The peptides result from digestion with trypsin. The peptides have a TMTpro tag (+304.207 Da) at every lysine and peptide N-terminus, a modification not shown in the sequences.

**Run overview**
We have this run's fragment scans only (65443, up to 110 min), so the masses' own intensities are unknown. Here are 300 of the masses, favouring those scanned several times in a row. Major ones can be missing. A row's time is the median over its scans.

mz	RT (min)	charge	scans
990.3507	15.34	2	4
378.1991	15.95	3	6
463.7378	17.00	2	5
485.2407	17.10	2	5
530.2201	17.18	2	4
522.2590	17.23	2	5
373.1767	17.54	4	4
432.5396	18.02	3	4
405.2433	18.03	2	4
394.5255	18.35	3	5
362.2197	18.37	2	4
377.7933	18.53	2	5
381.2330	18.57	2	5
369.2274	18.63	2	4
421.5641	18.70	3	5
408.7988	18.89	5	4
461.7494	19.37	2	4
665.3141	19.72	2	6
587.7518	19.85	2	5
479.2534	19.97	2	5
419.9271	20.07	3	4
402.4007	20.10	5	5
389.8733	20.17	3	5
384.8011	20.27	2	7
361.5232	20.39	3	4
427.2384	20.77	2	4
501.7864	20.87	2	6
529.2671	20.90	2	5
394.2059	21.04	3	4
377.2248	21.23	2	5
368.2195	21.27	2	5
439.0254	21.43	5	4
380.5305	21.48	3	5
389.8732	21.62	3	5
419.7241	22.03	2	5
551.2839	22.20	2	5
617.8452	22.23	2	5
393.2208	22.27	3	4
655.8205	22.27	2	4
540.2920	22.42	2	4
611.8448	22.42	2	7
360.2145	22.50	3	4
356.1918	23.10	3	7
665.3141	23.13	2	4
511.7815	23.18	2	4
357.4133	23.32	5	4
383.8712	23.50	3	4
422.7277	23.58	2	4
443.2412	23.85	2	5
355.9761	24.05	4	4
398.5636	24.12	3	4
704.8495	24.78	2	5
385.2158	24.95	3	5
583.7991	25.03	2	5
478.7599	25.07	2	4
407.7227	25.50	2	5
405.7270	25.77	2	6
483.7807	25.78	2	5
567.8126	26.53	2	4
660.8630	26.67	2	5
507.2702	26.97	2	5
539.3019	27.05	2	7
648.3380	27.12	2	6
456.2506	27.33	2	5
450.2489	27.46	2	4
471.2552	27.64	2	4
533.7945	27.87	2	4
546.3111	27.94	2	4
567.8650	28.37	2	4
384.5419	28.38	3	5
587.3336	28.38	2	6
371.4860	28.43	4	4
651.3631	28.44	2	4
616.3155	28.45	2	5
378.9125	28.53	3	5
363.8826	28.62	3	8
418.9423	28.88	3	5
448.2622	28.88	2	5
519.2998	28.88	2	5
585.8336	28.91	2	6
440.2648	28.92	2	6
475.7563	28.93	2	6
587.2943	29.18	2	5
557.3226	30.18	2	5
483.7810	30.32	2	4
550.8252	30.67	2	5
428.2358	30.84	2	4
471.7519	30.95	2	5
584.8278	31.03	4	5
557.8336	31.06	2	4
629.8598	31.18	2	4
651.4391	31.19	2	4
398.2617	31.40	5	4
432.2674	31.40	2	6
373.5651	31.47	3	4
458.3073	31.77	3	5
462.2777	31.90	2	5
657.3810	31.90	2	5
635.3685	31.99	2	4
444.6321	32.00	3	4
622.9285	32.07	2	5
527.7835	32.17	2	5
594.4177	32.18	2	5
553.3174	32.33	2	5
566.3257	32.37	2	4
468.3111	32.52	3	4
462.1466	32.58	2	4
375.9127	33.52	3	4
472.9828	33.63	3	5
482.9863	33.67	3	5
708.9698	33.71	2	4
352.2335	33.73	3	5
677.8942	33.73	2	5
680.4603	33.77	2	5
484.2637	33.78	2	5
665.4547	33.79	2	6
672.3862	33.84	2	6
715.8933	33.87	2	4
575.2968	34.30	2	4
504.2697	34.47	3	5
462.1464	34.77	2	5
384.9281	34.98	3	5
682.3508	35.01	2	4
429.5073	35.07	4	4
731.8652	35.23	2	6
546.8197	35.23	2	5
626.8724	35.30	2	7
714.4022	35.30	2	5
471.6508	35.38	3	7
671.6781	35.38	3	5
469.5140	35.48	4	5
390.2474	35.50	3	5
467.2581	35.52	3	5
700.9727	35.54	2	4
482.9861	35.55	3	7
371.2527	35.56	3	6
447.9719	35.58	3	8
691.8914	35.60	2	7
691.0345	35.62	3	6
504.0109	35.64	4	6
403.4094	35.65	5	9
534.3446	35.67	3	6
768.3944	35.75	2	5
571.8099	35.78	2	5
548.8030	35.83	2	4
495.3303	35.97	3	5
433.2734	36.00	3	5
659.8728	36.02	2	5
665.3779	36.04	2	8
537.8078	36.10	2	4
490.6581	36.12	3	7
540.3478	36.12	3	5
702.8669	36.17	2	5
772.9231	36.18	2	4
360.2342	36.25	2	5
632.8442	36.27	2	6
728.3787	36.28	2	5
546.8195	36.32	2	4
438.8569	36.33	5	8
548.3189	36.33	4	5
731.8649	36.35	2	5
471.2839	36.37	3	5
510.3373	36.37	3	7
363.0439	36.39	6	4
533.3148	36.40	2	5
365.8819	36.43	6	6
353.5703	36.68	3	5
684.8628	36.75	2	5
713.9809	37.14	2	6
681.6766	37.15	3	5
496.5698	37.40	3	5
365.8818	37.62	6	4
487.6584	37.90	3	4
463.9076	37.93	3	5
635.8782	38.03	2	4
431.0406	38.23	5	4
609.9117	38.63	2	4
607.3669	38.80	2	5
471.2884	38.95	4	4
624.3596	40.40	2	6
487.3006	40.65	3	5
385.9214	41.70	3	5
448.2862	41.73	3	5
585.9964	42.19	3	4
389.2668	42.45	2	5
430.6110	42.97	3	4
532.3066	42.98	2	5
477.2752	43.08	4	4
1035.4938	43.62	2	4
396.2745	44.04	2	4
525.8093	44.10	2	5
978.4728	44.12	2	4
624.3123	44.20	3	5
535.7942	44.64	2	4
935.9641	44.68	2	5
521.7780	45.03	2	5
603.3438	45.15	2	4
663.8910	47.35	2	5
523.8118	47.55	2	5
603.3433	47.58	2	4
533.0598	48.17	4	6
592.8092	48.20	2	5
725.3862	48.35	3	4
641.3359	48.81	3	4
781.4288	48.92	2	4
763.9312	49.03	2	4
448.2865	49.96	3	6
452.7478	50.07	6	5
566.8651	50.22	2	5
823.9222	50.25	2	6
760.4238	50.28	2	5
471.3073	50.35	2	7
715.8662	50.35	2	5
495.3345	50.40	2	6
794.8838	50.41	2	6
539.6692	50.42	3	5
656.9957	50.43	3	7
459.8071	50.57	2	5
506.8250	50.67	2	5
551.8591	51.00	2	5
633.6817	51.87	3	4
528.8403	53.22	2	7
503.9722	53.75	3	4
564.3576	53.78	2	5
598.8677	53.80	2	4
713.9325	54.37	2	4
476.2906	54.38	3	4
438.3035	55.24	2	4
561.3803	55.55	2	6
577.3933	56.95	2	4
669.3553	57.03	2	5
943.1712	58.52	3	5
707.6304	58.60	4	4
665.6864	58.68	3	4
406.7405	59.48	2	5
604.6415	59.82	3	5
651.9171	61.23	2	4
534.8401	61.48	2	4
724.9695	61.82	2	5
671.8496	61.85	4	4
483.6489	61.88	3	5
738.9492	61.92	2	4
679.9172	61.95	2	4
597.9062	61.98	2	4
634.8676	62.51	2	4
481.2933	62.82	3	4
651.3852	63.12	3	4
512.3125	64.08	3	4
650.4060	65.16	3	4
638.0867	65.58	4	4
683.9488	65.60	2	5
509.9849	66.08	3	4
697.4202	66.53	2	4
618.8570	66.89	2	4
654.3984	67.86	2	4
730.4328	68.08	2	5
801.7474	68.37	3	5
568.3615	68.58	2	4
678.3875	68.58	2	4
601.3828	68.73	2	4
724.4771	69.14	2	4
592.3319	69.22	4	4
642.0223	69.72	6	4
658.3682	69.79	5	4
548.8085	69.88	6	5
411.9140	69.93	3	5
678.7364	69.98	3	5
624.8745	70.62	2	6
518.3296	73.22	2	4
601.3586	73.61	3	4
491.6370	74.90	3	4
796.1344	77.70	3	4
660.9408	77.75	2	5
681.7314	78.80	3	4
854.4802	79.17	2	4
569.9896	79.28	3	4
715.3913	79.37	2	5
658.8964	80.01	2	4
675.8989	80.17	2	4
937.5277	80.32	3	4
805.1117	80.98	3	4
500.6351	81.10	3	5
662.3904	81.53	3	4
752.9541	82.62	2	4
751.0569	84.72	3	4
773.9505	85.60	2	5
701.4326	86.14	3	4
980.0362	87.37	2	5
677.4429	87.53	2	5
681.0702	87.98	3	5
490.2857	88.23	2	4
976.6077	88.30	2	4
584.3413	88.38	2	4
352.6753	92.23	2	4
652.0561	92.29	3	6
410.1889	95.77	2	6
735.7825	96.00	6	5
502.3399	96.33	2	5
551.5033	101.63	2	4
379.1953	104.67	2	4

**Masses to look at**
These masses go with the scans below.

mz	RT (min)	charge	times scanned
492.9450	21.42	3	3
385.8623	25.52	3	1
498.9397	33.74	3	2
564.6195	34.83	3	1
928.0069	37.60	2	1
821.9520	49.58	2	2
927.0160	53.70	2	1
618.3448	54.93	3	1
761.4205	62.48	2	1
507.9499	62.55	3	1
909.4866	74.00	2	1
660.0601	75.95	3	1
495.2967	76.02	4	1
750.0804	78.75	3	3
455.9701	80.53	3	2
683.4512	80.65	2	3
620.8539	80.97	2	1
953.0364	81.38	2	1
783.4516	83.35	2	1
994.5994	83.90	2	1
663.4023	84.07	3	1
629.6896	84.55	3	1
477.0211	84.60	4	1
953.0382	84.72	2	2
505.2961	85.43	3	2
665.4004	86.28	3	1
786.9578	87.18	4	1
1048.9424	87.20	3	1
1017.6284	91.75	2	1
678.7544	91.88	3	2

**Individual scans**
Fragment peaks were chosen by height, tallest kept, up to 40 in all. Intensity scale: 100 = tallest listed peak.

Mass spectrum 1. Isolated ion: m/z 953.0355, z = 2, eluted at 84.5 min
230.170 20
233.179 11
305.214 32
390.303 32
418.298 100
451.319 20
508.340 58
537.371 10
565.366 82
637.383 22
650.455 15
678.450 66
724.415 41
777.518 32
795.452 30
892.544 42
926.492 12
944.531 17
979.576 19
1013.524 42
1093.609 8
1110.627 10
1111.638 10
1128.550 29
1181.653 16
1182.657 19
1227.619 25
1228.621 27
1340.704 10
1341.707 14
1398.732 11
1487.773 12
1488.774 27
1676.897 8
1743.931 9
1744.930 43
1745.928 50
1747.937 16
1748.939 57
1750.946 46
Call: LFIVDSMASEGK, probability 0.99
Peak labels:
230.170 20 unassigned
233.179 11 unassigned
305.214 32 cleaved tag
390.303 32 a1
418.298 100 b1
451.319 20 y1
508.340 58 y2
537.371 10 a2
565.366 82 b2
637.383 22 y3
650.455 15 a3
678.450 66 b3
724.415 41 y4
777.518 32 b4
795.452 30 y5
892.544 42 b5
926.492 12 y6
944.531 17 unassigned
979.576 19 b6
1013.524 42 y7
1093.609 8 unassigned
1110.627 10 unassigned
1111.638 10 unassigned
1128.550 29 y8
1181.653 16 b8
1182.657 19 b8 isotope
1227.619 25 y9
1228.621 27 y9 isotope
1340.704 10 y10
1341.707 14 y10 isotope
1398.732 11 unassigned
1487.773 12 y11
1488.774 27 unassigned
1676.897 8 unassigned
1743.931 9 unassigned
1744.930 43 unassigned
1745.928 50 unassigned
1747.937 16 unassigned
1748.939 57 unassigned
1750.946 46 unassigned

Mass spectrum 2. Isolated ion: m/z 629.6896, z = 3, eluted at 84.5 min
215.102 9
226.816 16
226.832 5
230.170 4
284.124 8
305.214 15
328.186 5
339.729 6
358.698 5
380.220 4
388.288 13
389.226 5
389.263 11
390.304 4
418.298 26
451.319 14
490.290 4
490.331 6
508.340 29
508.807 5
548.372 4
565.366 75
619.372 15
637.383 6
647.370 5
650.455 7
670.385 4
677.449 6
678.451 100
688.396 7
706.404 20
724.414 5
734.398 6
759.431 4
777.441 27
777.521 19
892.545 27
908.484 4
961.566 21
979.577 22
Call: not identified

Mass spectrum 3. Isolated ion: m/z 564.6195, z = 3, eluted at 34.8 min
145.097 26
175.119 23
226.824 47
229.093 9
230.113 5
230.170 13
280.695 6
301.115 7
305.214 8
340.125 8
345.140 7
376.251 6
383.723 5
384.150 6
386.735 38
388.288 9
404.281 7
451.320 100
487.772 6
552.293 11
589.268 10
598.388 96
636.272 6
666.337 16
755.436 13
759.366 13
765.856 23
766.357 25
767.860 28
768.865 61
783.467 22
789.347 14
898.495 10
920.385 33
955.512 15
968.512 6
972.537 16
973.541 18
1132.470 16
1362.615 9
Call: VRPDMAQ(+0.98)NNADR, probability 0.98
Peak labels:
145.097 26 unassigned
175.119 23 y1
226.824 47 unassigned
229.093 9 unassigned
230.113 5 unassigned
230.170 13 unassigned
280.695 6 b2(2+)
301.115 7 internal-NAD
305.214 8 cleaved tag
340.125 8 unassigned
345.140 7 unassigned
376.251 6 unassigned
383.723 5 unassigned
384.150 6 unassigned
386.735 38 b4(2+)
388.288 9 unassigned
404.281 7 b1
451.320 100 unassigned
487.772 6 b6(2+)
552.293 11 b7(2+)
589.268 10 y5
598.388 96 unassigned
636.272 6 y11-NH3(2+)
666.337 16 b9(2+)
755.436 13 b4-NH3
759.366 13 b11(2+)
765.856 23 unassigned
766.357 25 unassigned
767.860 28 unassigned
768.865 61 unassigned
783.467 22 unassigned
789.347 14 y7
898.495 10 unassigned
920.385 33 y8
955.512 15 unassigned
968.512 6 unassigned
972.537 16 unassigned
973.541 18 unassigned
1132.470 16 y10
1362.615 9 unassigned

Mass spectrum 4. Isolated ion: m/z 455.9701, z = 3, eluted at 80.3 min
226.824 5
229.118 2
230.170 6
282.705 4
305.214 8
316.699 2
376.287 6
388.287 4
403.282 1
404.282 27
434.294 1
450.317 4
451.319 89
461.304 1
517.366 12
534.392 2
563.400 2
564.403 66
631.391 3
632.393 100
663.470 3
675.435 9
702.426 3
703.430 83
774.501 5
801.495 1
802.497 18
Call: VLDAVLK, probability 0.99
Peak labels:
226.824 5 unassigned
229.118 2 internal-LD
230.170 6 unassigned
282.705 4 y2(2+)
305.214 8 cleaved tag
316.699 2 unassigned
376.287 6 a1
388.287 4 unassigned
403.282 1 unassigned
404.282 27 b1
434.294 1 y1-NH3
450.317 4 unassigned
451.319 89 y1
461.304 1 unassigned
517.366 12 b2
534.392 2 unassigned
563.400 2 unassigned
564.403 66 y2
631.391 3 unassigned
632.393 100 b3
663.470 3 y3
675.435 9 a4
702.426 3 unassigned
703.430 83 b4
774.501 5 a5
801.495 1 unassigned
802.497 18 b5

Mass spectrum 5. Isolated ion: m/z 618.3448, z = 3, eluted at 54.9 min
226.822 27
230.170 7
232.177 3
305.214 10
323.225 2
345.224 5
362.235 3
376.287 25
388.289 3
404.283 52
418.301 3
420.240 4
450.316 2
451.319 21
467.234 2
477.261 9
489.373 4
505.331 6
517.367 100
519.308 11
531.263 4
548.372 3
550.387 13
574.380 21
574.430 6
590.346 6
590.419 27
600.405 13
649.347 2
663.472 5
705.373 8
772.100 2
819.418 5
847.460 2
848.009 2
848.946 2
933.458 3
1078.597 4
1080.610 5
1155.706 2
Call: GN(+0.98)LDNNQELVK, probability 0.99
Peak labels:
226.822 27 unassigned
230.170 7 unassigned
232.177 3 unassigned
305.214 10 cleaved tag
323.225 2 unassigned
345.224 5 unassigned
362.235 3 b1
376.287 25 unassigned
388.289 3 unassigned
404.283 52 unassigned
418.301 3 unassigned
420.240 4 unassigned
450.316 2 unassigned
451.319 21 y1
467.234 2 unassigned
477.261 9 b2
489.373 4 unassigned
505.331 6 unassigned
517.367 100 unassigned
519.308 11 unassigned
531.263 4 unassigned
548.372 3 unassigned
550.387 13 y2
574.380 21 unassigned
574.430 6 unassigned
590.346 6 b3
590.419 27 unassigned
600.405 13 unassigned
649.347 2 unassigned
663.472 5 y3
705.373 8 b4
772.100 2 unassigned
819.418 5 b5
847.460 2 unassigned
848.009 2 unassigned
848.946 2 unassigned
933.458 3 b6
1078.597 4 unassigned
1080.610 5 unassigned
1155.706 2 unassigned

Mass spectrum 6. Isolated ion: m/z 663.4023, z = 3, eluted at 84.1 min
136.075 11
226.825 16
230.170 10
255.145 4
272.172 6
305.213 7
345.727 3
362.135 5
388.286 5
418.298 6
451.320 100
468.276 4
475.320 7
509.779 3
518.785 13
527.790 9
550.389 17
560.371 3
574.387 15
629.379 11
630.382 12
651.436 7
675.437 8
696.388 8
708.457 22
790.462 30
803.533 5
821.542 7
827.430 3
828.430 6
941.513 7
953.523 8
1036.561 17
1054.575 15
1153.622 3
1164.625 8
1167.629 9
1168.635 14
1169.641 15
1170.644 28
Call: IGVTDYTILGTVK, probability 0.99
Peak labels:
136.075 11 immonium Y
226.825 16 unassigned
230.170 10 unassigned
255.145 4 unassigned
272.172 6 unassigned
305.213 7 cleaved tag
345.727 3 y4-H2O(2+)
362.135 5 unassigned
388.286 5 unassigned
418.298 6 b1
451.320 100 y1
468.276 4 unassigned
475.320 7 b2
509.779 3 unassigned
518.785 13 unassigned
527.790 9 unassigned
550.389 17 y2
560.371 3 unassigned
574.387 15 b3
629.379 11 unassigned
630.382 12 unassigned
651.436 7 y3
675.437 8 b4
696.388 8 unassigned
708.457 22 y4
790.462 30 b5
803.533 5 y5-H2O
821.542 7 y5
827.430 3 unassigned
828.430 6 unassigned
941.513 7 unassigned
953.523 8 b6
1036.561 17 b7-H2O
1054.575 15 b7
1153.622 3 unassigned
1164.625 8 unassigned
1167.629 9 unassigned
1168.635 14 unassigned
1169.641 15 unassigned
1170.644 28 unassigned

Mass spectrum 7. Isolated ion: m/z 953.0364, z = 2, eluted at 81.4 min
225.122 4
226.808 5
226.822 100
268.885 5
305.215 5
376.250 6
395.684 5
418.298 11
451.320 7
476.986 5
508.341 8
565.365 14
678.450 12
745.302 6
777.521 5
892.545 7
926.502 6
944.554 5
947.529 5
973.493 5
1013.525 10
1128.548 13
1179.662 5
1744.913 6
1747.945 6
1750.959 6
Same precursor as scan 1, but 3 min earlier. The peaks in common include scan 1's b2, b3, b4, b5, y1, y2, y7 and y8.
Call: LFIVDSMASEGK, probability 0.99
Peak labels:
225.122 4 unassigned
226.808 5 unassigned
226.822 100 unassigned
268.885 5 unassigned
305.215 5 cleaved tag
376.250 6 unassigned
395.684 5 unassigned
418.298 11 b1
451.320 7 y1
476.986 5 unassigned
508.341 8 y2
565.365 14 b2
678.450 12 b3
745.302 6 unassigned
777.521 5 b4
892.545 7 b5
926.502 6 unassigned
944.554 5 unassigned
947.529 5 unassigned
973.493 5 unassigned
1013.525 10 y7
1128.548 13 y8
1179.662 5 unassigned
1744.913 6 unassigned
1747.945 6 unassigned
1750.959 6 unassigned

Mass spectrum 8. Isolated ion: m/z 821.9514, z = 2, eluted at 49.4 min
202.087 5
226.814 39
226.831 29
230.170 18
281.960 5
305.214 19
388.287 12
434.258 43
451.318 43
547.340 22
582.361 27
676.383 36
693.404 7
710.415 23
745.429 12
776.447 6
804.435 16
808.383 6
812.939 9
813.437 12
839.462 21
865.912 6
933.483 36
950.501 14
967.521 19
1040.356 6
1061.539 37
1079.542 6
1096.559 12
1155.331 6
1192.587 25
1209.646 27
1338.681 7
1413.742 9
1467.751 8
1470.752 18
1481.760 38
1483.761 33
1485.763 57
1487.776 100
Call: Q(+0.98)LEQEQMK, probability 0.99
Peak labels:
202.087 5 unassigned
226.814 39 unassigned
226.831 29 unassigned
230.170 18 unassigned
281.960 5 unassigned
305.214 19 cleaved tag
388.287 12 unassigned
434.258 43 b1
451.318 43 y1
547.340 22 b2
582.361 27 y2
676.383 36 b3
693.404 7 unassigned
710.415 23 y3
745.429 12 unassigned
776.447 6 a4
804.435 16 b4
808.383 6 unassigned
812.939 9 p-H2O(2+)
813.437 12 p-NH3(2+)
839.462 21 y4
865.912 6 unassigned
933.483 36 b5
950.501 14 y5-NH3
967.521 19 y5
1040.356 6 unassigned
1061.539 37 b6
1079.542 6 y6-NH3
1096.559 12 y6
1155.331 6 unassigned
1192.587 25 b7
1209.646 27 y7
1338.681 7 unassigned
1413.742 9 unassigned
1467.751 8 unassigned
1470.752 18 unassigned
1481.760 38 unassigned
1483.761 33 unassigned
1485.763 57 unassigned
1487.776 100 unassigned

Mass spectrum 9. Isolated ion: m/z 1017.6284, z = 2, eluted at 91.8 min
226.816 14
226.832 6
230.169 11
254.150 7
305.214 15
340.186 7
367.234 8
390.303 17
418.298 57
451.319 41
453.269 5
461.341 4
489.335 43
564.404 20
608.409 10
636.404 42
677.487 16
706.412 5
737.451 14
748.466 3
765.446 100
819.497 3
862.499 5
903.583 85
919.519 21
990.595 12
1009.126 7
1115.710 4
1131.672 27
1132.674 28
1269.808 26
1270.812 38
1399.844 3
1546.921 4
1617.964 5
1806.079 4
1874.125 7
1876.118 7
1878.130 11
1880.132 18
Call: LAFEPGVIPELLK, probability 0.99
Peak labels:
226.816 14 unassigned
226.832 6 unassigned
230.169 11 unassigned
254.150 7 internal-PGV
305.214 15 cleaved tag
340.186 7 internal-IPE
367.234 8 internal-PGVI
390.303 17 a1
418.298 57 b1
451.319 41 y1
453.269 5 internal-IPEL
461.341 4 a2
489.335 43 b2
564.404 20 y2
608.409 10 a3
636.404 42 b3
677.487 16 y3
706.412 5 unassigned
737.451 14 a4
748.466 3 unassigned
765.446 100 b4
819.497 3 unassigned
862.499 5 b5
903.583 85 y5
919.519 21 b6
990.595 12 unassigned
1009.126 7 unassigned
1115.710 4 unassigned
1131.672 27 b8
1132.674 28 b8 isotope
1269.808 26 y9
1270.812 38 y9 isotope
1399.844 3 unassigned
1546.921 4 unassigned
1617.964 5 unassigned
1806.079 4 unassigned
1874.125 7 unassigned
1876.118 7 unassigned
1878.130 11 unassigned
1880.132 18 unassigned

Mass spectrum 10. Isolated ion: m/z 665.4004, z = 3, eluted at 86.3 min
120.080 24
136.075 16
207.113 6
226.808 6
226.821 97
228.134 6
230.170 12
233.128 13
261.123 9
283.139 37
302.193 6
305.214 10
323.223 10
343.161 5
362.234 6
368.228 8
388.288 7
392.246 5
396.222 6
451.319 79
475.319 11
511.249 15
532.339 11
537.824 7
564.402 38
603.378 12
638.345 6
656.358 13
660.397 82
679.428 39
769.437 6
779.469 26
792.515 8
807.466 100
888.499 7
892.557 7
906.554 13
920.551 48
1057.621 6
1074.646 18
Call: GIGAGFIPANLDLK, probability 0.99
Peak labels:
120.080 24 immonium F
136.075 16 unassigned
207.113 6 unassigned
226.808 6 unassigned
226.821 97 unassigned
228.134 6 internal-NL
230.170 12 unassigned
233.128 13 unassigned
261.123 9 unassigned
283.139 37 internal-PAN
302.193 6 unassigned
305.214 10 cleaved tag
323.223 10 unassigned
343.161 5 internal-NLD
362.234 6 b1
368.228 8 unassigned
388.288 7 unassigned
392.246 5 unassigned
396.222 6 internal-IPAN
451.319 79 y1
475.319 11 b2
511.249 15 internal-PANLD
532.339 11 b3
537.824 7 y7(2+)
564.402 38 y2
603.378 12 b4
638.345 6 unassigned
656.358 13 unassigned
660.397 82 b5
679.428 39 y3
769.437 6 unassigned
779.469 26 a6
792.515 8 y4
807.466 100 b6
888.499 7 unassigned
892.557 7 a7
906.554 13 y5
920.551 48 b7
1057.621 6 y7-NH3
1074.646 18 y7

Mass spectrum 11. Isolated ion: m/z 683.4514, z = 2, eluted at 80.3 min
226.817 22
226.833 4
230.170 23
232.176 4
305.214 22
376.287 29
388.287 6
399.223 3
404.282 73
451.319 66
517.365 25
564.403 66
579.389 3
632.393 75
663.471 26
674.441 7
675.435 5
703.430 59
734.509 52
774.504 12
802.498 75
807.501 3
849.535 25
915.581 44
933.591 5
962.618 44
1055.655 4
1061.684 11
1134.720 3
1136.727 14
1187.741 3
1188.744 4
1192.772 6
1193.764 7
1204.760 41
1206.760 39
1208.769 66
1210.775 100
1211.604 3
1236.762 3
The same neutral mass as scan 4, at another charge and at about the same time. Recurring here: that scan's b1, b2, b3, b4, b5, y1, y2 and y3.
Call: VLDAVLK, probability 0.99
Peak labels:
226.817 22 unassigned
226.833 4 unassigned
230.170 23 unassigned
232.176 4 unassigned
305.214 22 cleaved tag
376.287 29 a1
388.287 6 unassigned
399.223 3 internal-LDAV
404.282 73 b1
451.319 66 y1
517.365 25 b2
564.403 66 y2
579.389 3 unassigned
632.393 75 b3
663.471 26 y3
674.441 7 p-H2O(2+)
675.435 5 a4
703.430 59 b4
734.509 52 y4
774.504 12 a5
802.498 75 b5
807.501 3 unassigned
849.535 25 y5
915.581 44 b6
933.591 5 unassigned
962.618 44 y6
1055.655 4 unassigned
1061.684 11 unassigned
1134.720 3 unassigned
1136.727 14 unassigned
1187.741 3 unassigned
1188.744 4 unassigned
1192.772 6 unassigned
1193.764 7 unassigned
1204.760 41 unassigned
1206.760 39 unassigned
1208.769 66 unassigned
1210.775 100 unassigned
1211.604 3 unassigned
1236.762 3 unassigned

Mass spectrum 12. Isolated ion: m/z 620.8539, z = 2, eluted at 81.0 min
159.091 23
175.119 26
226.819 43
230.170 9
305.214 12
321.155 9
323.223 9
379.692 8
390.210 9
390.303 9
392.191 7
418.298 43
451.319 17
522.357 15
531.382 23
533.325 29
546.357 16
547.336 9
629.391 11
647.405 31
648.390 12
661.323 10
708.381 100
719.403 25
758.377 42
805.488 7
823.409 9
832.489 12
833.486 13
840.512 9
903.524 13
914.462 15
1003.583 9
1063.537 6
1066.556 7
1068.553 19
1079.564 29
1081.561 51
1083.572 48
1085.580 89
Call: LDWLAYR, probability 0.99
Peak labels:
159.091 23 immonium W
175.119 26 y1
226.819 43 unassigned
230.170 9 unassigned
305.214 12 cleaved tag
321.155 9 y2-NH3
323.223 9 unassigned
379.692 8 unassigned
390.210 9 unassigned
390.303 9 a1
392.191 7 y3-NH3
418.298 43 b1
451.319 17 unassigned
522.357 15 unassigned
531.382 23 unassigned
533.325 29 b2
546.357 16 unassigned
547.336 9 unassigned
629.391 11 unassigned
647.405 31 unassigned
648.390 12 unassigned
661.323 10 unassigned
708.381 100 y5
719.403 25 b3
758.377 42 unassigned
805.488 7 unassigned
823.409 9 y6
832.489 12 b4
833.486 13 unassigned
840.512 9 unassigned
903.524 13 b5
914.462 15 unassigned
1003.583 9 unassigned
1063.537 6 unassigned
1066.556 7 unassigned
1068.553 19 unassigned
1079.564 29 unassigned
1081.561 51 unassigned
1083.572 48 unassigned
1085.580 89 unassigned

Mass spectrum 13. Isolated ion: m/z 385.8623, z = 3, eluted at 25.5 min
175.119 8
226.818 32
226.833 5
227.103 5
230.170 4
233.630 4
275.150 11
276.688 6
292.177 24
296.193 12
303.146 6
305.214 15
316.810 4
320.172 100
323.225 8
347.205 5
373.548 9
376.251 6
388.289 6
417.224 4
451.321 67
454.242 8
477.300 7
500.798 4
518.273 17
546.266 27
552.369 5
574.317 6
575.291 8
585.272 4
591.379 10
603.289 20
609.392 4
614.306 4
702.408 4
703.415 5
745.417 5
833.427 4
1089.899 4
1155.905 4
Call: unassigned

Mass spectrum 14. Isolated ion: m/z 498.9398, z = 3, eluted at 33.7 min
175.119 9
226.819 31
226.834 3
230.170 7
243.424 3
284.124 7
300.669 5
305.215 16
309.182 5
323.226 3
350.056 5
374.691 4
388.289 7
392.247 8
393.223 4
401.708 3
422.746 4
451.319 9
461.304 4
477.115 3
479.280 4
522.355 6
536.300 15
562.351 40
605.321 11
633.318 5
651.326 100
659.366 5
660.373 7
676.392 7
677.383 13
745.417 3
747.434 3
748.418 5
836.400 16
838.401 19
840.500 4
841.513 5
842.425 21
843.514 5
Call: SSGDPAD(-18.01)QK, probability 0.90
Peak labels:
175.119 9 unassigned
226.819 31 unassigned
226.834 3 unassigned
230.170 7 unassigned
243.424 3 unassigned
284.124 7 internal-DPA
300.669 5 unassigned
305.215 16 cleaved tag
309.182 5 unassigned
323.226 3 unassigned
350.056 5 unassigned
374.691 4 unassigned
388.289 7 unassigned
392.247 8 b1
393.223 4 unassigned
401.708 3 unassigned
422.746 4 y5(2+)
451.319 9 y1
461.304 4 unassigned
477.115 3 unassigned
479.280 4 b2
522.355 6 unassigned
536.300 15 b3
562.351 40 y2-NH3
605.321 11 unassigned
633.318 5 b4-H2O
651.326 100 b4
659.366 5 y3-NH3
660.373 7 unassigned
676.392 7 y3
677.383 13 unassigned
745.417 3 unassigned
747.434 3 y4
748.418 5 unassigned
836.400 16 unassigned
838.401 19 unassigned
840.500 4 unassigned
841.513 5 unassigned
842.425 21 unassigned
843.514 5 unassigned

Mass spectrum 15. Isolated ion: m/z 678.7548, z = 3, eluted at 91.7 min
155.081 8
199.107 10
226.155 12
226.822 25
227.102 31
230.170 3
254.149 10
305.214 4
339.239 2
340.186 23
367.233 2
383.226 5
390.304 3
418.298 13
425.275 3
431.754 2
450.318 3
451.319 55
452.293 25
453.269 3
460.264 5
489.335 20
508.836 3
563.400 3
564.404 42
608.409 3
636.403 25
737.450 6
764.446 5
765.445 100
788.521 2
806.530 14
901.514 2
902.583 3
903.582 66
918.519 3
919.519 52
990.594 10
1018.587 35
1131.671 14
Same neutral mass as scan 9, in a different charge state and at about the same time. Recurring here: scan 9's b2, b3, b4, b6, b8, y1, y2 and y5.
Call: LAFEPGVIPELLK, probability 0.99
Peak labels:
155.081 8 internal-PG
199.107 10 internal-EP-CO
226.155 12 unassigned
226.822 25 unassigned
227.102 31 internal-EP
230.170 3 unassigned
254.149 10 internal-PGV
305.214 4 cleaved tag
339.239 2 unassigned
340.186 23 internal-IPE
367.233 2 internal-PGVI
383.226 5 unassigned
390.304 3 a1
418.298 13 b1
425.275 3 unassigned
431.754 2 unassigned
450.318 3 unassigned
451.319 55 y1
452.293 25 y5(2+)
453.269 3 internal-IPEL
460.264 5 unassigned
489.335 20 b2
508.836 3 y6(2+)
563.400 3 unassigned
564.404 42 y2
608.409 3 a3
636.403 25 b3
737.450 6 a4
764.446 5 unassigned
765.445 100 b4
788.521 2 y4-H2O
806.530 14 y4
901.514 2 b6-H2O
902.583 3 unassigned
903.582 66 y5
918.519 3 unassigned
919.519 52 b6
990.594 10 a7
1018.587 35 b7
1131.671 14 b8

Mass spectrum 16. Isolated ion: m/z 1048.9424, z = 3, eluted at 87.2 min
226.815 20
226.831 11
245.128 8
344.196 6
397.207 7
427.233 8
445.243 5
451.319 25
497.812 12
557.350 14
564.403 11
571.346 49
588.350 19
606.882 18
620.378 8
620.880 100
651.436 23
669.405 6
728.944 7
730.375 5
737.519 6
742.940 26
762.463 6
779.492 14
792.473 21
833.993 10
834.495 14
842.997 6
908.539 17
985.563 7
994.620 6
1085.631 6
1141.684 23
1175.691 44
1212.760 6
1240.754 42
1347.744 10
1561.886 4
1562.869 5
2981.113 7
Call: KEGAFVPFVTLGDPGIEQSLK, probability 0.99
Peak labels:
226.815 20 unassigned
226.831 11 unassigned
245.128 8 internal-PF
344.196 6 internal-FVP
397.207 7 internal-PGIE
427.233 8 unassigned
445.243 5 internal-PFVT
451.319 25 y1
497.812 12 b4(2+)
557.350 14 unassigned
564.403 11 y2
571.346 49 b5(2+)
588.350 19 y8(2+)
606.882 18 unassigned
620.378 8 unassigned
620.880 100 b6(2+)
651.436 23 y3
669.405 6 b7(2+)
728.944 7 unassigned
730.375 5 unassigned
737.519 6 b1
742.940 26 b8(2+)
762.463 6 y4-NH3
779.492 14 y4
792.473 21 b9(2+)
833.993 10 b10-H2O(2+)
834.495 14 b10-H2O(2+) isotope
842.997 6 b10(2+)
908.539 17 y5
985.563 7 b13(2+)
994.620 6 b4
1085.631 6 unassigned
1141.684 23 b5
1175.691 44 y8
1212.760 6 a6
1240.754 42 b6
1347.744 10 y10
1561.886 4 y12
1562.869 5 unassigned
2981.113 7 unassigned

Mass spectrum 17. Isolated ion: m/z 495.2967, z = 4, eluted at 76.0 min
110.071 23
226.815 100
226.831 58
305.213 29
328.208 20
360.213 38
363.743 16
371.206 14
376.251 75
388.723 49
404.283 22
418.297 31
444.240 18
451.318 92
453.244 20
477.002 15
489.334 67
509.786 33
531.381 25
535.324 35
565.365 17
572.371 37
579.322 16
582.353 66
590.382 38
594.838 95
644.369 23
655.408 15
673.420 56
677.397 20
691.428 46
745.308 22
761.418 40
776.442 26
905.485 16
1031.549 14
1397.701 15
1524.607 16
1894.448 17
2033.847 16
Call: ALTTVGIIEGHMK, probability 0.99
Peak labels:
110.071 23 immonium H
226.815 100 unassigned
226.831 58 unassigned
305.213 29 cleaved tag
328.208 20 unassigned
360.213 38 y3(2+)
363.743 16 unassigned
371.206 14 unassigned
376.251 75 b1
388.723 49 y4(2+)
404.283 22 unassigned
418.297 31 unassigned
444.240 18 y5-H2O(2+)
451.318 92 y1
453.244 20 y5(2+)
477.002 15 unassigned
489.334 67 b2
509.786 33 y6(2+)
531.381 25 unassigned
535.324 35 unassigned
565.365 17 unassigned
572.371 37 b3-H2O
579.322 16 unassigned
582.353 66 y2
590.382 38 b3
594.838 95 y8(2+)
644.369 23 y9(2+)
655.408 15 unassigned
673.420 56 b4-H2O
677.397 20 unassigned
691.428 46 b4
745.308 22 unassigned
761.418 40 unassigned
776.442 26 y4
905.485 16 y5
1031.549 14 unassigned
1397.701 15 unassigned
1524.607 16 unassigned
1894.448 17 unassigned
2033.847 16 unassigned

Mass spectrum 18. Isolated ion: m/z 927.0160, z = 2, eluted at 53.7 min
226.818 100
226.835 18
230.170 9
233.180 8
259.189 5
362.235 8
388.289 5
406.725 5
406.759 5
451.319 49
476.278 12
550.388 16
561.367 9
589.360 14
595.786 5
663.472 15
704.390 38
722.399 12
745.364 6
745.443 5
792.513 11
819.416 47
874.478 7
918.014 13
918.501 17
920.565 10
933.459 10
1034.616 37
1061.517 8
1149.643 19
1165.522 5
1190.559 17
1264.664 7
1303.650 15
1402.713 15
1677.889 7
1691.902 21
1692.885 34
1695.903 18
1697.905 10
Same neutral mass as scan 5, at another charge. A modification may sit on another residue here, which would move the fragments between the two sites. Recurring here: scan 5's b1, b5, b6, y1, y2 and y3.
Call: GNLDN(+0.98)NQELVK, probability 0.99
Peak labels:
226.818 100 unassigned
226.835 18 unassigned
230.170 9 unassigned
233.180 8 unassigned
259.189 5 unassigned
362.235 8 b1
388.289 5 unassigned
406.725 5 unassigned
406.759 5 unassigned
451.319 49 y1
476.278 12 b2
550.388 16 y2
561.367 9 a3
589.360 14 b3
595.786 5 unassigned
663.472 15 y3
704.390 38 b4
722.399 12 unassigned
745.364 6 unassigned
745.443 5 unassigned
792.513 11 y4
819.416 47 b5
874.478 7 unassigned
918.014 13 p-H2O(2+)
918.501 17 p-NH3(2+)
920.565 10 y5
933.459 10 b6
1034.616 37 y6
1061.517 8 b7
1149.643 19 y7
1165.522 5 unassigned
1190.559 17 b8
1264.664 7 y8
1303.650 15 b9
1402.713 15 b10
1677.889 7 unassigned
1691.902 21 unassigned
1692.885 34 unassigned
1695.903 18 unassigned
1697.905 10 unassigned

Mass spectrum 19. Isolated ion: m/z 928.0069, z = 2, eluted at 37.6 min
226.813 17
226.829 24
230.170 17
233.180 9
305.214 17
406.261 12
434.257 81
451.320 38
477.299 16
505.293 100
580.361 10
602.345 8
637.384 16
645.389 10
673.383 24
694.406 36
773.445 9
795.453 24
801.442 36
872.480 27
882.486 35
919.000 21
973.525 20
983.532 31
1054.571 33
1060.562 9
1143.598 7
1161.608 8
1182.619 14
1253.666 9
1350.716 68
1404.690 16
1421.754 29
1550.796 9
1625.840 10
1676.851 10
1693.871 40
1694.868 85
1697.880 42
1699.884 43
Call: EAPAQATSTGGEK, probability 0.99
Peak labels:
226.813 17 unassigned
226.829 24 unassigned
230.170 17 unassigned
233.180 9 unassigned
305.214 17 cleaved tag
406.261 12 a1
434.257 81 b1
451.320 38 y1
477.299 16 a2
505.293 100 b2
580.361 10 y2
602.345 8 b3
637.384 16 y3
645.389 10 a4
673.383 24 b4
694.406 36 y4
773.445 9 a5
795.453 24 y5
801.442 36 b5
872.480 27 b6
882.486 35 y6
919.000 21 p-H2O(2+)
973.525 20 b7
983.532 31 y7
1054.571 33 y8
1060.562 9 b8
1143.598 7 b9-H2O
1161.608 8 b9
1182.619 14 y9
1253.666 9 y10
1350.716 68 y11
1404.690 16 b12
1421.754 29 y12
1550.796 9 unassigned
1625.840 10 unassigned
1676.851 10 unassigned
1693.871 40 unassigned
1694.868 85 unassigned
1697.880 42 unassigned
1699.884 43 unassigned

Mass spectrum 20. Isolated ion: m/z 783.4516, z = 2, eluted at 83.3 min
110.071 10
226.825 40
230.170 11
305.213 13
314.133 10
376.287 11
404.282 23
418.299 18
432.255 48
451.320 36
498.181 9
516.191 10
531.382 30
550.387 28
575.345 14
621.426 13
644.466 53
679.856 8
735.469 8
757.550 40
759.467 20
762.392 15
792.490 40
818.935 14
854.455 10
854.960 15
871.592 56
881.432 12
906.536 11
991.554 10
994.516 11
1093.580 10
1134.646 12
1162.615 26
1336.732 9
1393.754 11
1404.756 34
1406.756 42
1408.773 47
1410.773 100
Call: VGNLAFLDVTGR, probability 0.90
Peak labels:
110.071 10 unassigned
226.825 40 unassigned
230.170 11 unassigned
305.213 13 cleaved tag
314.133 10 unassigned
376.287 11 a1
404.282 23 b1
418.299 18 unassigned
432.255 48 y4
451.320 36 unassigned
498.181 9 unassigned
516.191 10 unassigned
531.382 30 unassigned
550.387 28 unassigned
575.345 14 b3
621.426 13 unassigned
644.466 53 unassigned
679.856 8 unassigned
735.469 8 unassigned
757.550 40 unassigned
759.467 20 b5
762.392 15 unassigned
792.490 40 unassigned
818.935 14 unassigned
854.455 10 unassigned
854.960 15 unassigned
871.592 56 unassigned
881.432 12 unassigned
906.536 11 b6
991.554 10 y9
994.516 11 unassigned
1093.580 10 unassigned
1134.646 12 b8
1162.615 26 y11
1336.732 9 unassigned
1393.754 11 unassigned
1404.756 34 unassigned
1406.756 42 unassigned
1408.773 47 unassigned
1410.773 100 unassigned
Probable co-eluting peptide: ILLINPTDSDAVGNAVK/3 at m/z 783.46, with 451.320 = y1; 531.382 = b2; 550.387 = y2; 621.426 = y3; 644.466 = b3; 735.469 = y4; 757.550 = b4; 792.490 = y5; 871.592 = b5

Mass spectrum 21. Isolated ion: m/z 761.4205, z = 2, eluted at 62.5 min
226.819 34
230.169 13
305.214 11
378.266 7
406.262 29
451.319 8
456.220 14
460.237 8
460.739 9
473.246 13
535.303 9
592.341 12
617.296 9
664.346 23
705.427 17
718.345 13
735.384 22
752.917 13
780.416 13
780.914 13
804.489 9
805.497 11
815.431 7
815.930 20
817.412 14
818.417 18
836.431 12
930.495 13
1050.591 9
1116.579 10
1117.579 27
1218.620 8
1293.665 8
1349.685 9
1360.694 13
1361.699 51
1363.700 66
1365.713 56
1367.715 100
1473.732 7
Call: TWLVTGSPGGSR, probability 0.99
Peak labels:
226.819 34 unassigned
230.169 13 unassigned
305.214 11 cleaved tag
378.266 7 a1
406.262 29 b1
451.319 8 unassigned
456.220 14 y5-NH3
460.237 8 unassigned
460.739 9 unassigned
473.246 13 y5
535.303 9 unassigned
592.341 12 b2
617.296 9 y7
664.346 23 unassigned
705.427 17 b3
718.345 13 y8
735.384 22 unassigned
752.917 13 p-NH3(2+)
780.416 13 unassigned
780.914 13 unassigned
804.489 9 b4
805.497 11 unassigned
815.431 7 unassigned
815.930 20 unassigned
817.412 14 y9
818.417 18 unassigned
836.431 12 unassigned
930.495 13 y10
1050.591 9 unassigned
1116.579 10 y11
1117.579 27 unassigned
1218.620 8 unassigned
1293.665 8 unassigned
1349.685 9 unassigned
1360.694 13 unassigned
1361.699 51 unassigned
1363.700 66 unassigned
1365.713 56 unassigned
1367.715 100 unassigned
1473.732 7 unassigned

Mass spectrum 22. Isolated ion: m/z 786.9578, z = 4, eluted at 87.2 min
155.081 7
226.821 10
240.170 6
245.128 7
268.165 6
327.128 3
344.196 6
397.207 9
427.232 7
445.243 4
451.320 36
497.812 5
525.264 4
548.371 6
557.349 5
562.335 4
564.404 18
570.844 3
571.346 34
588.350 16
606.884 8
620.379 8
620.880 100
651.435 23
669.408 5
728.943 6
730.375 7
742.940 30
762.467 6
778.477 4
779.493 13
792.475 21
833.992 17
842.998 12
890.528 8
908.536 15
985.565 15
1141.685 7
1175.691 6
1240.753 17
The same neutral mass as scan 16, in a different charge state and at about the same time. Recurring here: scan 16's b13(2+), y1, y2, y3, y4, y5, y8 and y8(2+).
Call: KEGAFVPFVTLGDPGIEQSLK, probability 0.99
Peak labels:
155.081 7 internal-PG
226.821 10 unassigned
240.170 6 unassigned
245.128 7 internal-PF
268.165 6 internal-PGI
327.128 3 internal-GDPG
344.196 6 internal-FVP
397.207 9 internal-PGIE
427.232 7 unassigned
445.243 4 internal-PFVT
451.320 36 y1
497.812 5 b4(2+)
525.264 4 internal-PGIEQ
548.371 6 unassigned
557.349 5 unassigned
562.335 4 unassigned
564.404 18 y2
570.844 3 unassigned
571.346 34 b5(2+)
588.350 16 y8(2+)
606.884 8 unassigned
620.379 8 unassigned
620.880 100 b6(2+)
651.435 23 y3
669.408 5 b7(2+)
728.943 6 unassigned
730.375 7 unassigned
742.940 30 b8(2+)
762.467 6 y4-NH3
778.477 4 unassigned
779.493 13 y4
792.475 21 b9(2+)
833.992 17 b10-H2O(2+)
842.998 12 b10(2+)
890.528 8 y5-H2O
908.536 15 y5
985.565 15 b13(2+)
1141.685 7 b5
1175.691 6 y8
1240.753 17 b6

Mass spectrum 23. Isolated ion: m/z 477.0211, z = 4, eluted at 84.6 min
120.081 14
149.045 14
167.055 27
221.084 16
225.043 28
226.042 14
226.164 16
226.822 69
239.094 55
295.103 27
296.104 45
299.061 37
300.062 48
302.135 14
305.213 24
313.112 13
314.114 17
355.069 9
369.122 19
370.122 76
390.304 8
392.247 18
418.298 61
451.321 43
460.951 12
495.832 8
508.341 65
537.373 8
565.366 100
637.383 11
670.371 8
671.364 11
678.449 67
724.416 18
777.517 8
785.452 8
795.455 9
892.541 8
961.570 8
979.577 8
Same neutral mass as scan 1, at another charge and at about the same time. The peaks in common include scan 1's b4, b5, b6, y1, y2, y3, y4 and y5.
Call: LFIVDSMASEGK, probability 0.99
Peak labels:
120.081 14 immonium F
149.045 14 unassigned
167.055 27 unassigned
221.084 16 unassigned
225.043 28 unassigned
226.042 14 unassigned
226.164 16 y1(2+)
226.822 69 unassigned
239.094 55 unassigned
295.103 27 unassigned
296.104 45 unassigned
299.061 37 unassigned
300.062 48 unassigned
302.135 14 internal-VDS
305.213 24 cleaved tag
313.112 13 unassigned
314.114 17 unassigned
355.069 9 unassigned
369.122 19 unassigned
370.122 76 unassigned
390.304 8 a1
392.247 18 unassigned
418.298 61 b1
451.321 43 y1
460.951 12 unassigned
495.832 8 unassigned
508.341 65 y2
537.373 8 a2
565.366 100 b2
637.383 11 y3
670.371 8 unassigned
671.364 11 unassigned
678.449 67 b3
724.416 18 y4
777.517 8 b4
785.452 8 unassigned
795.455 9 y5
892.541 8 b5
961.570 8 b6-H2O
979.577 8 b6

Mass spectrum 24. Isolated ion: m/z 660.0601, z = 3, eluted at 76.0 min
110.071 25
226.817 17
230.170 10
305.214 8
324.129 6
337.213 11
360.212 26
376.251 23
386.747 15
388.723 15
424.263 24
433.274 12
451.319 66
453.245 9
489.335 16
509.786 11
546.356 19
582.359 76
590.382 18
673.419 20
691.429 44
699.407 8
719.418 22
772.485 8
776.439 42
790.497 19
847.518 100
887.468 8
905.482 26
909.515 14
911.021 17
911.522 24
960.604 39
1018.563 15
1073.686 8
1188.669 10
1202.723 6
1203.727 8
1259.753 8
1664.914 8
Same neutral mass as scan 17, in a different charge state and at about the same time. Recurring here: that scan's y1, y2, y3(2+), y4, y4(2+), y5, y5(2+) and y6(2+).
Call: ALTTVGIIEGHMK, probability 0.99
Peak labels:
110.071 25 immonium H
226.817 17 unassigned
230.170 10 unassigned
305.214 8 cleaved tag
324.129 6 internal-EGH
337.213 11 unassigned
360.212 26 y3(2+)
376.251 23 b1
386.747 15 unassigned
388.723 15 y4(2+)
424.263 24 unassigned
433.274 12 unassigned
451.319 66 y1
453.245 9 y5(2+)
489.335 16 b2
509.786 11 y6(2+)
546.356 19 unassigned
582.359 76 y2
590.382 18 b3
673.419 20 b4-H2O
691.429 44 b4
699.407 8 unassigned
719.418 22 y3
772.485 8 b5-H2O
776.439 42 y4
790.497 19 b5
847.518 100 b6
887.468 8 y5-H2O
905.482 26 y5
909.515 14 unassigned
911.021 17 unassigned
911.522 24 unassigned
960.604 39 b7
1018.563 15 y6
1073.686 8 b8
1188.669 10 y8
1202.723 6 b9
1203.727 8 b9 isotope
1259.753 8 b10
1664.914 8 unassigned

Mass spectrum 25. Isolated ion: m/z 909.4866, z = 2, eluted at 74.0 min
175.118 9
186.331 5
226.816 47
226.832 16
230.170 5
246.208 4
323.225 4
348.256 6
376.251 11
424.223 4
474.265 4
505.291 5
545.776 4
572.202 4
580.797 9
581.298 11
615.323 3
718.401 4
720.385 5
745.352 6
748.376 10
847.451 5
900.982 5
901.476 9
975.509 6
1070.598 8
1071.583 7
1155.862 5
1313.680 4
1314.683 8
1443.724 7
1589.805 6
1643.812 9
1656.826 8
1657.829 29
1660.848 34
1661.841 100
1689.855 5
Call: AENEVQNALAAVER, probability 0.99
Peak labels:
175.118 9 y1
186.331 5 unassigned
226.816 47 unassigned
226.832 16 unassigned
230.170 5 unassigned
246.208 4 unassigned
323.225 4 unassigned
348.256 6 a1
376.251 11 b1
424.223 4 unassigned
474.265 4 y4
505.291 5 b2
545.776 4 unassigned
572.202 4 unassigned
580.797 9 unassigned
581.298 11 unassigned
615.323 3 unassigned
718.401 4 unassigned
720.385 5 a4
745.352 6 unassigned
748.376 10 b4
847.451 5 b5
900.982 5 p-NH3(2+)
901.476 9 p-NH3(2+) isotope
975.509 6 b6
1070.598 8 y10
1071.583 7 unassigned
1155.862 5 unassigned
1313.680 4 y12
1314.683 8 unassigned
1443.724 7 unassigned
1589.805 6 unassigned
1643.812 9 unassigned
1656.826 8 unassigned
1657.829 29 unassigned
1660.848 34 unassigned
1661.841 100 unassigned
1689.855 5 unassigned

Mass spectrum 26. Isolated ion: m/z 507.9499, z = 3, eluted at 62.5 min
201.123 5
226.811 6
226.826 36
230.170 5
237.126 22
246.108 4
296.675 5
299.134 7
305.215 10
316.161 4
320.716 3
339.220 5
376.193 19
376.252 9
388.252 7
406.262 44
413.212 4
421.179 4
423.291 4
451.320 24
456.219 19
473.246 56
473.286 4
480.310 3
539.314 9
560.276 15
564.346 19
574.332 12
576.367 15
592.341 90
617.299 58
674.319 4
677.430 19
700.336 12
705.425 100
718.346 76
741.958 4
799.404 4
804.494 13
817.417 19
Same neutral mass as scan 21, at another charge and at about the same time. Recurring here: that scan's b1, b2, b3, b4, y5, y7, y8 and y9.
Call: TWLVTGSPGGSR, probability 0.99
Peak labels:
201.123 5 internal-VT
226.811 6 unassigned
226.826 36 unassigned
230.170 5 unassigned
237.126 22 y5(2+)
246.108 4 internal-TGS
296.675 5 unassigned
299.134 7 internal-GSPG
305.215 10 cleaved tag
316.161 4 unassigned
320.716 3 unassigned
339.220 5 unassigned
376.193 19 y4
376.252 9 unassigned
388.252 7 unassigned
406.262 44 b1
413.212 4 unassigned
421.179 4 unassigned
423.291 4 unassigned
451.320 24 unassigned
456.219 19 y5-NH3
473.246 56 y5
473.286 4 unassigned
480.310 3 unassigned
539.314 9 unassigned
560.276 15 y6
564.346 19 a2
574.332 12 b2-H2O
576.367 15 unassigned
592.341 90 b2
617.299 58 y7
674.319 4 unassigned
677.430 19 a3
700.336 12 y8-H2O
705.425 100 b3
718.346 76 y8
741.958 4 unassigned
799.404 4 y9-H2O
804.494 13 b4
817.417 19 y9

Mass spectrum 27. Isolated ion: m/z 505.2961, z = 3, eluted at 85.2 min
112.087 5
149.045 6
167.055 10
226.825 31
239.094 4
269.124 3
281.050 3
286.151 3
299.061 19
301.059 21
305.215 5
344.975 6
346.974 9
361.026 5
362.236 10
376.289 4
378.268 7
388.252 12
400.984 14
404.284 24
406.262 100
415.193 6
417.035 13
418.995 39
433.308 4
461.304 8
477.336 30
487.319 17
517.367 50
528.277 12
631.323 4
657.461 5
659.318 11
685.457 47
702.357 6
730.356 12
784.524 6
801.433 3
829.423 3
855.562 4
Call: VLPAVAMLEE(-18.01)R, probability 0.85
Peak labels:
112.087 5 immonium R-NH3
149.045 6 unassigned
167.055 10 unassigned
226.825 31 unassigned
239.094 4 unassigned
269.124 3 y2-NH3
281.050 3 unassigned
286.151 3 y2
299.061 19 unassigned
301.059 21 unassigned
305.215 5 cleaved tag
344.975 6 unassigned
346.974 9 unassigned
361.026 5 unassigned
362.236 10 unassigned
376.289 4 a1
378.268 7 unassigned
388.252 12 unassigned
400.984 14 unassigned
404.284 24 b1
406.262 100 unassigned
415.193 6 y3
417.035 13 unassigned
418.995 39 unassigned
433.308 4 unassigned
461.304 8 unassigned
477.336 30 unassigned
487.319 17 unassigned
517.367 50 b2
528.277 12 y4
631.323 4 unassigned
657.461 5 a4
659.318 11 y5
685.457 47 b4
702.357 6 unassigned
730.356 12 y6
784.524 6 b5
801.433 3 unassigned
829.423 3 y7
855.562 4 b6

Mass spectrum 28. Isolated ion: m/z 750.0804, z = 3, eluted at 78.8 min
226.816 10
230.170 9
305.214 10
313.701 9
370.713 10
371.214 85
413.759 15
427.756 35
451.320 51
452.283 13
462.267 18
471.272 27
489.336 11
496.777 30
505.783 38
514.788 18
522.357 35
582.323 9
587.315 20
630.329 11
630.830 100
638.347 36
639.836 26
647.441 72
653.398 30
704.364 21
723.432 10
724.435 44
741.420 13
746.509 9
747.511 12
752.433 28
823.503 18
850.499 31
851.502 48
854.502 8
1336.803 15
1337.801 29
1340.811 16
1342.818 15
Call: IAHDISSYSFVAMAK, probability 0.99
Peak labels:
226.816 10 unassigned
230.170 9 unassigned
305.214 10 cleaved tag
313.701 9 b3(2+)
370.713 10 unassigned
371.214 85 b4(2+)
413.759 15 unassigned
427.756 35 b5(2+)
451.320 51 y1
452.283 13 unassigned
462.267 18 b6-H2O(2+)
471.272 27 b6(2+)
489.336 11 b2
496.777 30 unassigned
505.783 38 b7-H2O(2+)
514.788 18 b7(2+)
522.357 35 y2
582.323 9 unassigned
587.315 20 b8-H2O(2+)
630.329 11 unassigned
630.830 100 b9-H2O(2+)
638.347 36 unassigned
639.836 26 b9(2+)
647.441 72 unassigned
653.398 30 y3
704.364 21 b10-H2O(2+)
723.432 10 unassigned
724.435 44 y4
741.420 13 b4
746.509 9 unassigned
747.511 12 unassigned
752.433 28 unassigned
823.503 18 y5
850.499 31 unassigned
851.502 48 unassigned
854.502 8 b5
1336.803 15 unassigned
1337.801 29 unassigned
1340.811 16 unassigned
1342.818 15 unassigned
Probable co-eluting peptide: FADIVPVK/2 at m/z 748.97, with 638.347 = b3; 647.441 = y3; 746.509 = y4; 850.499 = b5

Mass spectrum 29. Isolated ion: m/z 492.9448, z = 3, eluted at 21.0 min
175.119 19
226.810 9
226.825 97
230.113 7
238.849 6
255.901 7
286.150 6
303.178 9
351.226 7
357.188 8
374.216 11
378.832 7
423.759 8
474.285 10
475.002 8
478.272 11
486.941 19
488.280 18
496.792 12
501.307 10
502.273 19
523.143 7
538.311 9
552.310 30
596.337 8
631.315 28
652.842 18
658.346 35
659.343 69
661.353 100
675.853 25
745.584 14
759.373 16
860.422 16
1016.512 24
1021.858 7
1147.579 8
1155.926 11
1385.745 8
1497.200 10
Call: RGVTQEQAQR, probability 0.99
Peak labels:
175.119 19 y1
226.810 9 unassigned
226.825 97 unassigned
230.113 7 unassigned
238.849 6 unassigned
255.901 7 unassigned
286.150 6 y2-NH3
303.178 9 y2
351.226 7 unassigned
357.188 8 y3-NH3
374.216 11 y3
378.832 7 unassigned
423.759 8 b5(2+)
474.285 10 unassigned
475.002 8 unassigned
478.272 11 unassigned
486.941 19 p-H2O(3+)
488.280 18 b6(2+)
496.792 12 unassigned
501.307 10 b2-NH3
502.273 19 y4
523.143 7 unassigned
538.311 9 unassigned
552.310 30 b7(2+)
596.337 8 unassigned
631.315 28 y5
652.842 18 unassigned
658.346 35 unassigned
659.343 69 unassigned
661.353 100 unassigned
675.853 25 unassigned
745.584 14 unassigned
759.373 16 y6
860.422 16 y7
1016.512 24 y9
1021.858 7 unassigned
1147.579 8 unassigned
1155.926 11 unassigned
1385.745 8 unassigned
1497.200 10 unassigned

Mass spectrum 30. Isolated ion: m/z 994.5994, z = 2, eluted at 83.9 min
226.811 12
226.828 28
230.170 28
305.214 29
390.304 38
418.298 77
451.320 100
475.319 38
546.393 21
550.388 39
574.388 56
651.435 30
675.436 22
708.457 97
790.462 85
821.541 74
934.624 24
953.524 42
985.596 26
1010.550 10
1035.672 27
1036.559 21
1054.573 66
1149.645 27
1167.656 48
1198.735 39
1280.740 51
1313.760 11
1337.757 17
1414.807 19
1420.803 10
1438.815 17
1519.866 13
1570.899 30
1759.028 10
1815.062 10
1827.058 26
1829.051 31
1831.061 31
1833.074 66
The same neutral mass as scan 6, at another charge and at about the same time. Recurring here: scan 6's b5, b6, b7, y1, y2, y3, y4 and y5.
Call: IGVTDYTILGTVK, probability 0.99
Peak labels:
226.811 12 unassigned
226.828 28 unassigned
230.170 28 unassigned
305.214 29 cleaved tag
390.304 38 a1
418.298 77 b1
451.320 100 y1
475.319 38 b2
546.393 21 a3
550.388 39 y2
574.388 56 b3
651.435 30 y3
675.436 22 b4
708.457 97 y4
790.462 85 b5
821.541 74 y5
934.624 24 y6
953.524 42 b6
985.596 26 p-H2O(2+)
1010.550 10 unassigned
1035.672 27 y7
1036.559 21 b7-H2O
1054.573 66 b7
1149.645 27 b8-H2O
1167.656 48 b8
1198.735 39 y8
1280.740 51 b9
1313.760 11 y9
1337.757 17 b10
1414.807 19 y10
1420.803 10 b11-H2O
1438.815 17 b11
1519.866 13 b12-H2O
1570.899 30 y12
1759.028 10 unassigned
1815.062 10 unassigned
1827.058 26 unassigned
1829.051 31 unassigned
1831.061 31 unassigned
1833.074 66 unassigned

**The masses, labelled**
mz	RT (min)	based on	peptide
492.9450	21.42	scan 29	RGVTQEQAQR
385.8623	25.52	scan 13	unlabelled
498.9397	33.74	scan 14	SSGDPAD(-18.01)QK
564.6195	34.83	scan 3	VRPDMAQ(+0.98)NNADR
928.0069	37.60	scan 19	EAPAQATSTGGEK
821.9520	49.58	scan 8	Q(+0.98)LEQEQMK
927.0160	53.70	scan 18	GNLDN(+0.98)NQELVK
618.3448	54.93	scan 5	GN(+0.98)LDNNQELVK
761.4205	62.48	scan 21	TWLVTGSPGGSR
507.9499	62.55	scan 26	TWLVTGSPGGSR
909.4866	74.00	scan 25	AENEVQNALAAVER
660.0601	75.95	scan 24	ALTTVGIIEGHMK
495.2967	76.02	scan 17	ALTTVGIIEGHMK
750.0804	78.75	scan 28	IAHDISSYSFVAMAK
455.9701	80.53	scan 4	VLDAVLK
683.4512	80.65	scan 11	VLDAVLK
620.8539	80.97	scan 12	LDWLAYR
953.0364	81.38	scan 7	LFIVDSMASEGK
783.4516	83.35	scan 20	VGNLAFLDVTGR
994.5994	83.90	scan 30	IGVTDYTILGTVK
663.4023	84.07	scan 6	IGVTDYTILGTVK
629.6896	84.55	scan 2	unlabelled
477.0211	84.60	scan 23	LFIVDSMASEGK
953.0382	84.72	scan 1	LFIVDSMASEGK
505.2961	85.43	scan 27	VLPAVAMLEE(-18.01)R
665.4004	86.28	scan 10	GIGAGFIPANLDLK
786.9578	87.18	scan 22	KEGAFVPFVTLGDPGIEQSLK
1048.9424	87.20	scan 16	KEGAFVPFVTLGDPGIEQSLK
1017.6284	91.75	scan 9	LAFEPGVIPELLK
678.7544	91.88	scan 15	LAFEPGVIPELLK